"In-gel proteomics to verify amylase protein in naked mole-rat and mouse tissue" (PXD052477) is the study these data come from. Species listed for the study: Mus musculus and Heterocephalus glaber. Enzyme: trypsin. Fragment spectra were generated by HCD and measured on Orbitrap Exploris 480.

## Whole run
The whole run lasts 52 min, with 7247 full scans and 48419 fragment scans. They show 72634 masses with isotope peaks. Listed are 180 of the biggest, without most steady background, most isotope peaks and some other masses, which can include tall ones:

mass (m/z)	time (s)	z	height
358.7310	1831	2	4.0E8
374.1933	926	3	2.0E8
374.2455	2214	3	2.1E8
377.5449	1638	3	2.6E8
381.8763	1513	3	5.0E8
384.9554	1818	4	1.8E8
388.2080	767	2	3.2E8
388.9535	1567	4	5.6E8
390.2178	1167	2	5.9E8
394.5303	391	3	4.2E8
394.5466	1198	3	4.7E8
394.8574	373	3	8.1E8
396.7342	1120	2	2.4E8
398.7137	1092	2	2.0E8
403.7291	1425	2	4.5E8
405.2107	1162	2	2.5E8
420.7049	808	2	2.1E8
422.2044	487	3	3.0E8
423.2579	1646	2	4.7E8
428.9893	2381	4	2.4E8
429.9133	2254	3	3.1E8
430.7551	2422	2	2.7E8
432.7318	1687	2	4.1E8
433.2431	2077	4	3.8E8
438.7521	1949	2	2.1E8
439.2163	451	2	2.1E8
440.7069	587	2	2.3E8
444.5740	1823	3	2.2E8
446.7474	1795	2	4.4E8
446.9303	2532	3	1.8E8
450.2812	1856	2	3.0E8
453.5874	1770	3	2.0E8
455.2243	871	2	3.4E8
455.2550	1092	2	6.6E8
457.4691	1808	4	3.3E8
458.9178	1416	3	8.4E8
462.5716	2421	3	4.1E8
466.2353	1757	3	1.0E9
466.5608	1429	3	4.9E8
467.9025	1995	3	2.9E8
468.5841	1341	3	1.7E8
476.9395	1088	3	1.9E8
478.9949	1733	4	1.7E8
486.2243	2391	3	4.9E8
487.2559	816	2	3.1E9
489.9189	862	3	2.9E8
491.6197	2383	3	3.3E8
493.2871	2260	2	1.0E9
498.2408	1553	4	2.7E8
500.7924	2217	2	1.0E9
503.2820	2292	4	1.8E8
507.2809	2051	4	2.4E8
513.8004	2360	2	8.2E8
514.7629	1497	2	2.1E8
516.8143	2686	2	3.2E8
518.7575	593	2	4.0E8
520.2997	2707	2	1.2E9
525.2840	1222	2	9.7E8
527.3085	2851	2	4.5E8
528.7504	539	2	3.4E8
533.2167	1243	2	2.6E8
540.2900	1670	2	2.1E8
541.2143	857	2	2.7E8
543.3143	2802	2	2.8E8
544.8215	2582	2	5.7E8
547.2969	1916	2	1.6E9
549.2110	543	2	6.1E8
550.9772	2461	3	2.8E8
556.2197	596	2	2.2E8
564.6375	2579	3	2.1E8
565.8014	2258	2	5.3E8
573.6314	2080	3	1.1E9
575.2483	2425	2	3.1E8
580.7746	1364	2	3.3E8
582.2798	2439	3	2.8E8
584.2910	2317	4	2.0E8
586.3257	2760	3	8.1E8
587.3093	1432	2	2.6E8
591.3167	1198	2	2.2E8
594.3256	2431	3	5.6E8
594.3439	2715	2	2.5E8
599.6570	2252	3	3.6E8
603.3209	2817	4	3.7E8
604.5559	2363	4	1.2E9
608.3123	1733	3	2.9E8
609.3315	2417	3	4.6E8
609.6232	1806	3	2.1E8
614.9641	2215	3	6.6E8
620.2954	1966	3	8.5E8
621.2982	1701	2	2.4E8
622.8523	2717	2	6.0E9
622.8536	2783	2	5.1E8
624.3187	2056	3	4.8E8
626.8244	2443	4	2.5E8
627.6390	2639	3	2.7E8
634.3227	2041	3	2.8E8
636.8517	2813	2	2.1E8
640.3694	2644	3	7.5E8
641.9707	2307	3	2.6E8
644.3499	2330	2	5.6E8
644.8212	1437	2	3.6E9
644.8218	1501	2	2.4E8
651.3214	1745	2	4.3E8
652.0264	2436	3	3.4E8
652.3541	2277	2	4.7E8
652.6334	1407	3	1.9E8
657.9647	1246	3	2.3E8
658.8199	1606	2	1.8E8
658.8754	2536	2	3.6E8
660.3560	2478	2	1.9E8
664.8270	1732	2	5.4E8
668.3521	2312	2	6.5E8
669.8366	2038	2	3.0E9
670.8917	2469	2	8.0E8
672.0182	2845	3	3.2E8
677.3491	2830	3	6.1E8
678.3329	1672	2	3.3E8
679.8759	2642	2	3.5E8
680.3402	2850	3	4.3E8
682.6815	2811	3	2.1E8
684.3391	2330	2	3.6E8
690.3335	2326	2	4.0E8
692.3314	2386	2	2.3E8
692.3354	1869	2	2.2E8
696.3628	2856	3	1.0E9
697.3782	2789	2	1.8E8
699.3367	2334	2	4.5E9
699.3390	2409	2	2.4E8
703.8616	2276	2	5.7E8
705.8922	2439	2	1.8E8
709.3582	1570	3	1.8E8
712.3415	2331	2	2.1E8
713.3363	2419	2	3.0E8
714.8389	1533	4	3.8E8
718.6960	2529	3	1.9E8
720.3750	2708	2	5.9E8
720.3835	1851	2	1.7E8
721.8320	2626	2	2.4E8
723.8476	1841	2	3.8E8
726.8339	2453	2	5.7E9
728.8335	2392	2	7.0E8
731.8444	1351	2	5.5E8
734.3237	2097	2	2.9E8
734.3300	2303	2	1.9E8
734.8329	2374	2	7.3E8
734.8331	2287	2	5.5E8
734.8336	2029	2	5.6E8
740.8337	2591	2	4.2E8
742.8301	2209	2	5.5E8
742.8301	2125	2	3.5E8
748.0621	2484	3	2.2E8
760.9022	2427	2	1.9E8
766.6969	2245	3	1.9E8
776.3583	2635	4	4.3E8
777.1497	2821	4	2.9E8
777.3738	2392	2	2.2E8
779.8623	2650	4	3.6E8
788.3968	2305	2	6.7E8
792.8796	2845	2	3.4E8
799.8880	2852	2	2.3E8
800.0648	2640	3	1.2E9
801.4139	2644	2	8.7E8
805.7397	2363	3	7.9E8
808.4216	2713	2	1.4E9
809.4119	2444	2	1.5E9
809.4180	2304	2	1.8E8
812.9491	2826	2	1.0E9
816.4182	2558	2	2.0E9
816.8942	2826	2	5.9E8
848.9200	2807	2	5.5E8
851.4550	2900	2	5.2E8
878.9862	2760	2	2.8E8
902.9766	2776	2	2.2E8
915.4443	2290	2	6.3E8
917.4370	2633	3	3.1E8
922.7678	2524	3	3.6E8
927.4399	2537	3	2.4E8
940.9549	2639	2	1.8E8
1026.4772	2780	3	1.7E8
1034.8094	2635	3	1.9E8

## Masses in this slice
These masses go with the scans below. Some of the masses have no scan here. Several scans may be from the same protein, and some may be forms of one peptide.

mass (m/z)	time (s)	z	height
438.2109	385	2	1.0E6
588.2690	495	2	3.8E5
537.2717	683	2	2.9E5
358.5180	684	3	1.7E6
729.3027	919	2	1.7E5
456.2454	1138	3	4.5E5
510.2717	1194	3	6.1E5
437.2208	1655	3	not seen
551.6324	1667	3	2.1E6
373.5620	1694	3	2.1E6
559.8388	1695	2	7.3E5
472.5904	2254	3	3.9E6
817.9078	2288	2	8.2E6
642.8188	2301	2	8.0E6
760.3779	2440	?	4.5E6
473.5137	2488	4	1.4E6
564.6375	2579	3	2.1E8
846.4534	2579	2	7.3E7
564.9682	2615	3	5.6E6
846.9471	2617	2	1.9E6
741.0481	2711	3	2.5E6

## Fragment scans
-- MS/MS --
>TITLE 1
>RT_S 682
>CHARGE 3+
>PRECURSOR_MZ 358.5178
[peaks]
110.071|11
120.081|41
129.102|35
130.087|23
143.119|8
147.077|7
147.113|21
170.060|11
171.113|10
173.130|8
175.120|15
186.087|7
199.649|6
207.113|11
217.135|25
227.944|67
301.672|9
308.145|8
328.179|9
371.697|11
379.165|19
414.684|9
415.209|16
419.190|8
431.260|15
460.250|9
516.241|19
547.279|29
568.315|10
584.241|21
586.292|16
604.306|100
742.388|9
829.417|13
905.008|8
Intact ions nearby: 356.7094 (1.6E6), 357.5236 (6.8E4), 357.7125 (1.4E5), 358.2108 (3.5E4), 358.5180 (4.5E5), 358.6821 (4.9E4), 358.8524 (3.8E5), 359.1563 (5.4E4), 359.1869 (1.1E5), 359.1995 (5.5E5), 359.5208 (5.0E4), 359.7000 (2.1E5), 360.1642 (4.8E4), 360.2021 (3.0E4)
Leading candidate: PFSSSHNAVK (99%)
Explained peaks: 120.081 -> imm(F); 129.102 -> y1-H2O; 217.135 -> a2; 130.087 -> y1-NH3; 147.113 -> y1; 379.165 -> b7 2+; 415.209 -> y8 2+; 431.260 -> y4; 829.417 -> y8; 110.071 -> imm(H); 371.697 -> y7 2+; 568.315 -> y5; 328.179 -> y6 2+; 742.388 -> y7; 414.684 -> b8 2+; 419.190 -> b4

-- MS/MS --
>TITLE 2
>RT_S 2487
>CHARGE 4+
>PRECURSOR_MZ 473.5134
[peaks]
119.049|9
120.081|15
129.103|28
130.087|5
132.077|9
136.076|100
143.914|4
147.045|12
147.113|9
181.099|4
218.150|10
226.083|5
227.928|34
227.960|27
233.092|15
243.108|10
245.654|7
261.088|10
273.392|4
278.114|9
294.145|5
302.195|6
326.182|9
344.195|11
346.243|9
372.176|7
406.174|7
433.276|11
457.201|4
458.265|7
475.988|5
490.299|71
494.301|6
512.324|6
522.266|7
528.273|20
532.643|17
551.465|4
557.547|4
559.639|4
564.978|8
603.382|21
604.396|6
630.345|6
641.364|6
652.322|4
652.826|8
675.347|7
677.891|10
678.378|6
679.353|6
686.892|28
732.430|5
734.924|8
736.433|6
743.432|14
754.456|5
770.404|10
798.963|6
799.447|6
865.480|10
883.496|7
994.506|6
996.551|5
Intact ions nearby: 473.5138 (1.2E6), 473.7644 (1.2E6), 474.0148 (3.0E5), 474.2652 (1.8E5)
Leading candidate: YNQILRIEEELGSKAK (99%)
Explained peaks: 136.076 -> imm(Y); 490.299 -> y5; 686.892 -> y12 2+; 129.103 -> y1-H2O; 603.382 -> y6; 743.432 -> y13 2+; 433.276 -> y4; 344.195 -> internal GSKA; 677.891 -> y12-H2O 2+; 218.150 -> y2; 243.108 -> internal NQ; 261.088 -> b2-NH3; 278.114 -> b2; 147.113 -> y1; 346.243 -> y3; 734.924 -> y13-NH3 2+; 372.176 -> internal IEE; 406.174 -> b3; 458.265 -> y12 3+; 245.654 -> y5 2+; 798.963 -> y14-NH3 2+; 302.195 -> y6 2+; 678.378 -> y12-NH3 2+; 630.345 -> y11 2+; 732.430 -> y7; 130.087 -> y1-NH3

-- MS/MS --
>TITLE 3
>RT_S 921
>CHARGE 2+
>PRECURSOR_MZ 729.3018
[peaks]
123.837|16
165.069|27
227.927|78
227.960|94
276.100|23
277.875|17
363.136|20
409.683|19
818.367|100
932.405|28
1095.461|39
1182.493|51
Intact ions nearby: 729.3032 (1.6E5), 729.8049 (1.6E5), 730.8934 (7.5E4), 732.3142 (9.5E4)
Leading candidate: M[+15.9949]QSYNPEGESSGR (90%)
Explained peaks: 818.367 -> y8; 1182.493 -> y11; 1095.461 -> y10; 932.405 -> y9; 276.100 -> b2; 363.136 -> b3; 409.683 -> y8 2+

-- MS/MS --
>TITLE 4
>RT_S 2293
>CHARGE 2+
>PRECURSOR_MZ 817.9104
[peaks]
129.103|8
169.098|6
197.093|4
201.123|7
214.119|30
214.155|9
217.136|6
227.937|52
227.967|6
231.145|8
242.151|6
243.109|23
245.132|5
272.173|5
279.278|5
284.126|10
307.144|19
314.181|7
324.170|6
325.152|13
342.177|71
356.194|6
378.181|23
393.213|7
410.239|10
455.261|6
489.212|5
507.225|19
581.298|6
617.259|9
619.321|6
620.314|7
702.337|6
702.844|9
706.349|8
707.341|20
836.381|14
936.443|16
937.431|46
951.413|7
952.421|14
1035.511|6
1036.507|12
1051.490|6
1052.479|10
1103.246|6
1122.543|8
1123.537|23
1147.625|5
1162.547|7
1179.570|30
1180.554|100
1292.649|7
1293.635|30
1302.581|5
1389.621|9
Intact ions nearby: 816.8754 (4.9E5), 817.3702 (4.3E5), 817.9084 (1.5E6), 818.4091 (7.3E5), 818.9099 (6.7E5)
Leading candidate: VNQIGSVTESLQ[+0.9840]AC[+57.0215]K (50%) / VNQIGSVTESIQ[+0.9840]AC[+57.0215]K (50%)
I/L variants: identical fragment masses.
Explained peaks under the best match: 1180.554 -> y11; 342.177 -> b3; 937.431 -> y8; 214.119 -> b2; 1293.635 -> y12; 1123.537 -> y10; 378.181 -> y3; 243.109 -> internal NQ; 707.341 -> y6; 307.144 -> y2; 507.225 -> y4; 836.381 -> y7; 325.152 -> b3-NH3; 1036.507 -> y9; 214.155 -> internal QI-CO; 702.844 -> y13-NH3 2+; 129.103 -> y1-H2O; 1162.547 -> y11-H2O; 314.181 -> a3; 620.314 -> y5; 201.123 -> internal VT; 581.298 -> b6-H2O; 455.261 -> b4; 242.151 -> internal QI; 356.194 -> internal NQI; 324.170 -> b3-H2O; 489.212 -> y4-H2O; 197.093 -> b2-NH3

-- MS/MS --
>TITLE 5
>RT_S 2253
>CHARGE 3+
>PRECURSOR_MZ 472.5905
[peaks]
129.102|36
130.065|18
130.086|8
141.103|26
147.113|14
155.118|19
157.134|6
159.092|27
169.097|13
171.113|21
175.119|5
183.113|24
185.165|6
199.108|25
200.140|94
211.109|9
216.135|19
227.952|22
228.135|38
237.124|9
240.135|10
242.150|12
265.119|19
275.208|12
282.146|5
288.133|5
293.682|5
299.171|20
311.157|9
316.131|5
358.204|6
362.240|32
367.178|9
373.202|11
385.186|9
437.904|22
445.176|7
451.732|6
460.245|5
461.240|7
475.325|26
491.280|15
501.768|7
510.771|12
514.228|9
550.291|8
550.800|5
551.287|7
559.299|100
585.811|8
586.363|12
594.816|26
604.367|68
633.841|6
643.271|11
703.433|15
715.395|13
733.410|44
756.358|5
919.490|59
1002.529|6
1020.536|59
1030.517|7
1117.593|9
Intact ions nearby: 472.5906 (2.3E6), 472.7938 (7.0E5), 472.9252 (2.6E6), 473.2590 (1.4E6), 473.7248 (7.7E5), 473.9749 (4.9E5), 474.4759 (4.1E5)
Leading candidate: NLAPTWEELSKK (99%)
Explained peaks: 559.299 -> y9 2+; 200.140 -> a2; 604.367 -> y5; 919.490 -> y7; 1020.536 -> y8; 733.410 -> y6; 228.135 -> b2; 129.102 -> y1-H2O; 362.240 -> y3; 159.092 -> imm(W); 594.816 -> y10 2+; 475.325 -> y4; 141.103 -> internal AP-CO; 199.108 -> internal PT; 171.113 -> internal PT-CO; 299.171 -> b3; 216.135 -> internal SK; 147.113 -> y1; 169.097 -> internal AP; 715.395 -> y6-H2O; 275.208 -> y2; 510.771 -> y8 2+; 373.202 -> y9 3+; 643.271 -> internal PTWEE; 385.186 -> internal PTW; 514.228 -> internal PTWE; 211.109 -> b2-NH3; 1117.593 -> y9; 367.178 -> internal PTW-H2O; 130.086 -> y1-NH3; 550.291 -> y9-H2O 2+; 585.811 -> y10-H2O 2+; 501.768 -> y8-H2O 2+; 358.204 -> y6-H2O 2+; 1002.529 -> y8-H2O; 451.732 -> y7-NH3 2+; 293.682 -> y5-H2O 2+; 460.245 -> y7 2+; 316.131 -> internal WE; 756.358 -> internal PTWEEL; 288.133 -> internal TW; 282.146 -> b3-NH3

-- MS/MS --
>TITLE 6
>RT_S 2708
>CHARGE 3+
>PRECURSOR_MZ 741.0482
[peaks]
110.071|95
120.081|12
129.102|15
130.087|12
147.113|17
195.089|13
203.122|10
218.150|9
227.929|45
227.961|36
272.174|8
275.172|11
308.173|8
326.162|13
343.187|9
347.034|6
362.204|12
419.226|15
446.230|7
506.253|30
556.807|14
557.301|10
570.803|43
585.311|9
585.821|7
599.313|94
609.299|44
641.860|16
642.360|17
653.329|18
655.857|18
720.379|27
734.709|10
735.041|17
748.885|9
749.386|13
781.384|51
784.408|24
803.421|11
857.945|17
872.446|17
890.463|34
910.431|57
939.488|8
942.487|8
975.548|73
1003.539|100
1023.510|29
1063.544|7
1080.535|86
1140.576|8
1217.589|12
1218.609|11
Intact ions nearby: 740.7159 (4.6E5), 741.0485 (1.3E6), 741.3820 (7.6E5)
Leading candidate: none found

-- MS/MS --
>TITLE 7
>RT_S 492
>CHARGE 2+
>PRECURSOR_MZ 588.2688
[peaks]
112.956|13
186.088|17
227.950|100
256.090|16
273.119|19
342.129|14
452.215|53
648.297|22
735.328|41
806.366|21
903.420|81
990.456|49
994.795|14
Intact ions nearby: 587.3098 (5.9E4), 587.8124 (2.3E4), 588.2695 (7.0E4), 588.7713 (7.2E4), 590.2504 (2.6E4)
Leading candidate: GQSPASSEEQR (99%)
Explained peaks: 903.420 -> y8; 452.215 -> y8 2+; 990.456 -> y9; 735.328 -> y6; 648.297 -> y5; 806.366 -> y7; 273.119 -> b3; 186.088 -> b2

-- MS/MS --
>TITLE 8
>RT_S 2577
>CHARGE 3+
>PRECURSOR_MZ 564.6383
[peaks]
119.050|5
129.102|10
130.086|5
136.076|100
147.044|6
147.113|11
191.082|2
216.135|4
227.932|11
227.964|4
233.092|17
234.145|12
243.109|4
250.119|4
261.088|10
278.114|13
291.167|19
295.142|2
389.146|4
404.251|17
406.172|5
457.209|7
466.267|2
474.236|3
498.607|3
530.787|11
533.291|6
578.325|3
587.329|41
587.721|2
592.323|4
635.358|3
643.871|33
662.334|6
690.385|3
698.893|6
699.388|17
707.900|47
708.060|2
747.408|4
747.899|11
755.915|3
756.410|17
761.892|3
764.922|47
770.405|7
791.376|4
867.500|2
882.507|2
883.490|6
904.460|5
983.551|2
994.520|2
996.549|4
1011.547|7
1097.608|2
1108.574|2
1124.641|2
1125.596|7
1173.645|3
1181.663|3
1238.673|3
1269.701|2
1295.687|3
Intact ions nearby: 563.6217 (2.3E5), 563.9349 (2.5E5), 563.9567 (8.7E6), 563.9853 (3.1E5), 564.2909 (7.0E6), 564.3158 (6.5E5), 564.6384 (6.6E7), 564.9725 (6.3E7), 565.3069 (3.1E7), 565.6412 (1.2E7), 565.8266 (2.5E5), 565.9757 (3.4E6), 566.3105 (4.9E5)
Relative to scan 2, the neutral mass is about 199.13 Da lighter. The peaks in common include that scan's b2, b3 and y1. Shifted by that mass, divided by the ion's charge: that scan's y4 to 234.145 (y2 here), y5 to 291.167 (y3 here), y6 to 404.251 (y4 here), y7 to 533.291 (y5 here), y11 2+ to 530.787 (y9 2+ here).
Leading candidate: YNQILRIEEELGSK (99%)
Explained peaks: 136.076 -> imm(Y); 707.900 -> y12 2+; 764.922 -> y13 2+; 587.329 -> y10 2+; 643.871 -> y11 2+; 291.167 -> y3; 756.410 -> y13-NH3 2+; 699.388 -> y12-NH3 2+; 404.251 -> y4; 278.114 -> b2; 234.145 -> y2; 147.113 -> y1; 530.787 -> y9 2+; 129.102 -> y1-H2O; 261.088 -> b2-NH3; 662.334 -> y6; 533.291 -> y5; 698.893 -> y12-H2O 2+; 904.460 -> y8; 130.086 -> y1-NH3; 406.172 -> b3; 791.376 -> y7; 216.135 -> y2-H2O; 243.109 -> internal NQ; 250.119 -> a2; 389.146 -> b3-NH3; 578.325 -> y10-H2O 2+; 1173.645 -> y10; 755.915 -> y13-H2O 2+; 635.358 -> y11-NH3 2+; 1269.701 -> y11-NH3

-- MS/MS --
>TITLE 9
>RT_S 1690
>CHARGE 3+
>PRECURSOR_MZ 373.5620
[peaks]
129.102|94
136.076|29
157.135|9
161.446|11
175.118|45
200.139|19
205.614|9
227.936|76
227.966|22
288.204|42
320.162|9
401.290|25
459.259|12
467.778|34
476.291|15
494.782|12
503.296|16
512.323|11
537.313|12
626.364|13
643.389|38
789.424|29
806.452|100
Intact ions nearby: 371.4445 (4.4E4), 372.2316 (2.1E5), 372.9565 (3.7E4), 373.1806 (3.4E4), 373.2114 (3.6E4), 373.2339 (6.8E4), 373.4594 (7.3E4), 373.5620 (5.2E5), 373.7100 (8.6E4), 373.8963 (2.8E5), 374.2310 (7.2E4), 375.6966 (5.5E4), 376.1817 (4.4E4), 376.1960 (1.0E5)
Leading candidate: LAKYNQILR (99%)
Explained peaks: 806.452 -> y6; 175.118 -> y1; 288.204 -> y2; 643.389 -> y5; 467.778 -> y7 2+; 789.424 -> y6-NH3; 136.076 -> imm(Y); 401.290 -> y3; 200.139 -> internal AK; 503.296 -> y8 2+; 476.291 -> b4; 626.364 -> y5-NH3; 494.782 -> y8-NH3 2+; 459.259 -> b4-NH3; 512.323 -> y4-NH3; 157.135 -> a2

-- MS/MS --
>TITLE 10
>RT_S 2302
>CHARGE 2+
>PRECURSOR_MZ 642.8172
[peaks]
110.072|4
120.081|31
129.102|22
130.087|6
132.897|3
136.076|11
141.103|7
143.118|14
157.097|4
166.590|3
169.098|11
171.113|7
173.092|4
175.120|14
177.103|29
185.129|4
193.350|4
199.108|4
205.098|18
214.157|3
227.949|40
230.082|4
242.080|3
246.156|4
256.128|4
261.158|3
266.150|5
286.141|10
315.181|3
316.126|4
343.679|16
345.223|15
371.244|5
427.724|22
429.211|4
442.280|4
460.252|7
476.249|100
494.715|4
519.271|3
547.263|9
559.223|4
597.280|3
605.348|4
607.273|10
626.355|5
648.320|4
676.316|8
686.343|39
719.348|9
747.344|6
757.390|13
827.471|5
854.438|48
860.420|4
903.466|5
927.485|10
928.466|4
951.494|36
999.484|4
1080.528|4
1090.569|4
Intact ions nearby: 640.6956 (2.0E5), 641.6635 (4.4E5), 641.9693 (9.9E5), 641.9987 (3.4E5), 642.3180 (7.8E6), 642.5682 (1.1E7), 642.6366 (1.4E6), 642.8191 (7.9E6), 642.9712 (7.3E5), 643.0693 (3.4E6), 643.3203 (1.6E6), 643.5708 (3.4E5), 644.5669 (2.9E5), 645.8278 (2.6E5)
Leading candidate: GFEPPAPEDLGR (99%)
Explained peaks: 476.249 -> y9 2+; 854.438 -> y8; 686.343 -> y6; 951.494 -> y9; 120.081 -> imm(F); 177.103 -> a2; 427.724 -> y8 2+; 205.098 -> b2; 343.679 -> y6 2+; 345.223 -> y3; 175.120 -> y1; 143.118 -> internal LG-CO; 757.390 -> y7; 169.098 -> internal PA; 607.273 -> internal PPAPED; 286.141 -> internal DLG; 141.103 -> internal PA-CO; 171.113 -> internal LG; 460.252 -> y4; 266.150 -> internal PPA; 1080.528 -> y10; 316.126 -> b3-H2O

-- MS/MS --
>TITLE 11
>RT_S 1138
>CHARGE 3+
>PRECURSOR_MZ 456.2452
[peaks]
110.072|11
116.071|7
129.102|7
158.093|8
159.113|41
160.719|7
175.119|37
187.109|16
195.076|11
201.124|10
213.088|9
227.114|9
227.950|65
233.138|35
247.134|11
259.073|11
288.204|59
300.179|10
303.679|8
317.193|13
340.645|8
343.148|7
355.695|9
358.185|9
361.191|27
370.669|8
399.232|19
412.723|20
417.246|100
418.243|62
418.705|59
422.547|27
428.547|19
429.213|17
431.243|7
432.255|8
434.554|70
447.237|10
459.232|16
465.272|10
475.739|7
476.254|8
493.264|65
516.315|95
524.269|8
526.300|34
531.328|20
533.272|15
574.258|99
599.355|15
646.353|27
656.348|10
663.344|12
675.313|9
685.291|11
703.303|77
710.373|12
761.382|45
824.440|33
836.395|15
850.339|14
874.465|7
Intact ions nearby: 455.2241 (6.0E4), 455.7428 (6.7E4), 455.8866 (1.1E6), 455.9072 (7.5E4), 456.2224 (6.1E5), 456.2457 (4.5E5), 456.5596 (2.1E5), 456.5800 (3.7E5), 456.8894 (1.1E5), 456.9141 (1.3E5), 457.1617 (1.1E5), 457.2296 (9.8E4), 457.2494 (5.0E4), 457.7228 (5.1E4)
Leading candidate: ARQHLDDITAAR (99%)
Explained peaks: 493.264 -> b4; 418.243 -> y4; 418.705 -> b7 2+; 761.382 -> y7; 175.119 -> y1; 361.191 -> b6 2+; 646.353 -> y6; 531.328 -> y5; 836.395 -> b7; 317.193 -> y3; 247.134 -> b4 2+; 110.072 -> imm(H); 465.272 -> a4; 303.679 -> b5 2+; 158.093 -> y1-NH3; 874.465 -> y8

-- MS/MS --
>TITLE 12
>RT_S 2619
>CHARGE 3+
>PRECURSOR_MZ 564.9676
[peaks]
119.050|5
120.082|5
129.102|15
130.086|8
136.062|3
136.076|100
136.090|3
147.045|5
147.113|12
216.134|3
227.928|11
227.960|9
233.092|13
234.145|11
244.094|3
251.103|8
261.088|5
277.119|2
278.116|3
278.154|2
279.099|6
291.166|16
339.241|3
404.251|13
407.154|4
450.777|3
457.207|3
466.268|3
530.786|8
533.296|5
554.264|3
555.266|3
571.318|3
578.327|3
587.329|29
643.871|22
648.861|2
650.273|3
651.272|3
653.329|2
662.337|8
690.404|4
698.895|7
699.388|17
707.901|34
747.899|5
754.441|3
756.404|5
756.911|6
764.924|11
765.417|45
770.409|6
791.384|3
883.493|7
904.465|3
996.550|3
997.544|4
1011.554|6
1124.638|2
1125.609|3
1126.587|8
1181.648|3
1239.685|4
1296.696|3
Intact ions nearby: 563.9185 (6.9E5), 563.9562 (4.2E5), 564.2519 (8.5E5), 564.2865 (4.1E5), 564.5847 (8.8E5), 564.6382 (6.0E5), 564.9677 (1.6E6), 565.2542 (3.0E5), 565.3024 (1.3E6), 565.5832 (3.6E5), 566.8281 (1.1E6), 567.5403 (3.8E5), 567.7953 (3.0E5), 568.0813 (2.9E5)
Against scan 8, this peptide measures about 0.99 Da heavier. Recurring here: that scan's y5, y6, y7, y8, y9 2+, y10 2+, y11 2+ and y12 2+. Moved by the same mass, divided by the ion's charge: that scan's b2 to 279.099, b3 to 407.154, y13 2+ to 765.417.
Leading candidate: YN[+0.9840]QILRIEEELGSK (95%)
Explained peaks: 136.076 -> imm(Y); 765.417 -> y13 2+; 707.901 -> y12 2+; 587.329 -> y10 2+; 643.871 -> y11 2+; 699.388 -> y12-NH3 2+; 291.166 -> y3; 129.102 -> y1-H2O; 404.251 -> y4; 147.113 -> y1; 234.145 -> y2; 130.086 -> y1-NH3; 251.103 -> a2; 662.337 -> y6; 530.786 -> y9 2+; 698.895 -> y12-H2O 2+; 279.099 -> b2; 756.911 -> y13-H2O 2+ 13C; 533.296 -> y5; 261.088 -> b2-H2O; 756.404 -> y13-H2O 2+; 407.154 -> b3; 216.134 -> y2-H2O; 791.384 -> y7; 904.465 -> y8; 578.327 -> y10-H2O 2+; 244.094 -> internal N[+0.9840]Q

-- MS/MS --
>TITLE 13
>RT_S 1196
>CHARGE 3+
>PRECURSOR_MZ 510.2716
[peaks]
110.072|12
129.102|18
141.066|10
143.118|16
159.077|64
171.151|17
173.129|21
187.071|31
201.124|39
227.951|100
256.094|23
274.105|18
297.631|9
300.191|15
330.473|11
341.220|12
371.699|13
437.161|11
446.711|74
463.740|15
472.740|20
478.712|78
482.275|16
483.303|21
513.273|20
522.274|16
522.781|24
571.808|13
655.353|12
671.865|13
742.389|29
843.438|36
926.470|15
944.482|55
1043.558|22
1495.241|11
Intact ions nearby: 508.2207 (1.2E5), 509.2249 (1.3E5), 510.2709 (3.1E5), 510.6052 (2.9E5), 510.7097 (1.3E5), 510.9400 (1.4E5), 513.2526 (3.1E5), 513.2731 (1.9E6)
Leading candidate: DASLVVTTSGDHKAK (99%)
Explained peaks: 159.077 -> a2; 944.482 -> y9; 201.124 -> y2-NH3; 843.438 -> y8; 187.071 -> b2; 742.389 -> y7; 256.094 -> b3-H2O; 1043.558 -> y10; 483.303 -> y4; 472.740 -> y9 2+; 513.273 -> y10-H2O 2+; 274.105 -> b3; 129.102 -> y1-H2O; 522.274 -> y10 2+; 463.740 -> y9-H2O 2+; 300.191 -> internal SLV; 926.470 -> y9-H2O; 571.808 -> y11 2+; 671.865 -> y13 2+; 371.699 -> y7 2+; 655.353 -> y6; 110.072 -> imm(H)

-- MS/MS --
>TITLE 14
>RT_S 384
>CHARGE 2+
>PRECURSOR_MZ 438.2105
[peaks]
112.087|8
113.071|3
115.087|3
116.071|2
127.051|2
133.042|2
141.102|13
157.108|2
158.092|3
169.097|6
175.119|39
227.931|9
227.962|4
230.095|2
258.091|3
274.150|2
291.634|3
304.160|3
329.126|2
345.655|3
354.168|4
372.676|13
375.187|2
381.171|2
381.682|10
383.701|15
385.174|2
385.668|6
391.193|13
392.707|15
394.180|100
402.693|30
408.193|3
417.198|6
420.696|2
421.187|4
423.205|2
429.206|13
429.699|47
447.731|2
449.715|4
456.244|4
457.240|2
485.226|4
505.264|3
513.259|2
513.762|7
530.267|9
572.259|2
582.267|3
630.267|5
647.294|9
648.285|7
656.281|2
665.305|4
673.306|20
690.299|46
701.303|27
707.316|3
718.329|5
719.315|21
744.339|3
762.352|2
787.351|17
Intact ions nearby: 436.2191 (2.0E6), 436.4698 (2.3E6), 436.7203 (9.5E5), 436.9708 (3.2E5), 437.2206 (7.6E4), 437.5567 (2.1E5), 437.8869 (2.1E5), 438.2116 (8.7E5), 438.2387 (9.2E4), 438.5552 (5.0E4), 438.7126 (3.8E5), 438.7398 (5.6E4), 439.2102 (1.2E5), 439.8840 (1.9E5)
Leading candidate: APC[+57.0215]RSER (99%)
Explained peaks: 394.180 -> y6-NH3 2+; 429.699 -> p-NH3 2+; 690.299 -> y5-NH3; 175.119 -> y1; 402.693 -> y6 2+; 701.303 -> b6; 673.306 -> a6; 787.351 -> y6-NH3; 391.193 -> y3; 429.206 -> p-H2O 2+; 141.102 -> a2; 530.267 -> y4-NH3; 112.087 -> imm(R-NH3); 169.097 -> b2; 630.267 -> internal PC[+57.0215]RSE; 354.168 -> y5 2+; 485.226 -> b4; 707.316 -> y5; 158.092 -> y1-NH3; 258.091 -> internal PC[+57.0215]; 304.160 -> y2; 345.655 -> y5-NH3 2+; 230.095 -> internal PC[+57.0215]-CO; 274.150 -> y4 2+; 133.042 -> imm(C(cam)); 572.259 -> b5; 157.108 -> y1-H2O; 329.126 -> b3

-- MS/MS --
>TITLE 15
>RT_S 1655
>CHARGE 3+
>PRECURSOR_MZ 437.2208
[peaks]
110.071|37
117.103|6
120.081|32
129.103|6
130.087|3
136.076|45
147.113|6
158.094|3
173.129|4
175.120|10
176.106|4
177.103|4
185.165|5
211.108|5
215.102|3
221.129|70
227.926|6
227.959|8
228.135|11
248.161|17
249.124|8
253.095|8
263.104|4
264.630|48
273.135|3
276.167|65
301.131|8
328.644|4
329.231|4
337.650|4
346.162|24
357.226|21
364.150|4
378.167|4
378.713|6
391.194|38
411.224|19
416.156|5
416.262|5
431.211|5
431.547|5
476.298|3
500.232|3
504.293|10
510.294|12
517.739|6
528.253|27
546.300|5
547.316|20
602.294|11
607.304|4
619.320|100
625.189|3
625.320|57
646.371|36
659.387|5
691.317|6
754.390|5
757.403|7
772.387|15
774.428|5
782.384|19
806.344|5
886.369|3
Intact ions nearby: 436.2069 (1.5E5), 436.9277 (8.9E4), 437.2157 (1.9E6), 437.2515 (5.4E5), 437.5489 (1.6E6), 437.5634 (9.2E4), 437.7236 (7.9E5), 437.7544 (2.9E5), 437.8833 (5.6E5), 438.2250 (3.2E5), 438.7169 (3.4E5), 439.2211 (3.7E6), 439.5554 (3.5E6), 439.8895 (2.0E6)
Leading candidate: no reliable match

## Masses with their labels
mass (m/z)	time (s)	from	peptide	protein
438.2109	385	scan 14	APC[+57.0215]RSER	Eno1 (or a close relative)
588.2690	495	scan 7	GQSPASSEEQR	Polr2m
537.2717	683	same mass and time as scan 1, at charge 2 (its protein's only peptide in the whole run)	PFSSSHNAVK	Ckb (rests on one peptide)
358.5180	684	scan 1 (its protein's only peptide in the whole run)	PFSSSHNAVK	Ckb (rests on one peptide)
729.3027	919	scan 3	M[+15.9949]QSYNPEGESSGR	Polr2m
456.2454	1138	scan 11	ARQHLDDITAAR	Polr2m
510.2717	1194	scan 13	DASLVVTTSGDHKAK	Aamp
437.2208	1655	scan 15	unknown	-
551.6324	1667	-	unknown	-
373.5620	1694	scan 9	LAKYNQILR	Eno1
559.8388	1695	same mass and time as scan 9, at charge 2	LAKYNQILR	Eno1
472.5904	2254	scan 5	NLAPTWEELSKK	Txndc5
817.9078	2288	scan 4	VNQIGSVTESLQ[+0.9840]AC[+57.0215]K (I or L uncertain)	Eno1 (or a close relative)
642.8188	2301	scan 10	GFEPPAPEDLGR	Polr2m
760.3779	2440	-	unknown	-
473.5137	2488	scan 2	YNQILRIEEELGSKAK	Eno1
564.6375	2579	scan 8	YNQILRIEEELGSK	Eno1
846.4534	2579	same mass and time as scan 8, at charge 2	YNQILRIEEELGSK	Eno1
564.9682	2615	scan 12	YN[+0.9840]QILRIEEELGSK	Eno1
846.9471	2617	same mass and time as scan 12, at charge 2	YN[+0.9840]QILRIEEELGSK	Eno1
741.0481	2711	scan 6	unknown	-

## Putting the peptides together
- Scans 2, 4, 8, 9, 12 and 14: 5 peptides of Alpha-enolase (Eno1, P17182, Mus musculus). These scans cover residues 344-358 and 397-422 of its 434 residues. 2 of the peptides could also come from a close relative.
- Scans 3, 7, 10 and 11: 4 peptides of DNA-directed RNA polymerase II subunit GRINL1A (Polr2m, Q6P6I6, Mus musculus). These scans cover residues 7-18, 266-276, 279-290 and 338-350 of its 366 residues.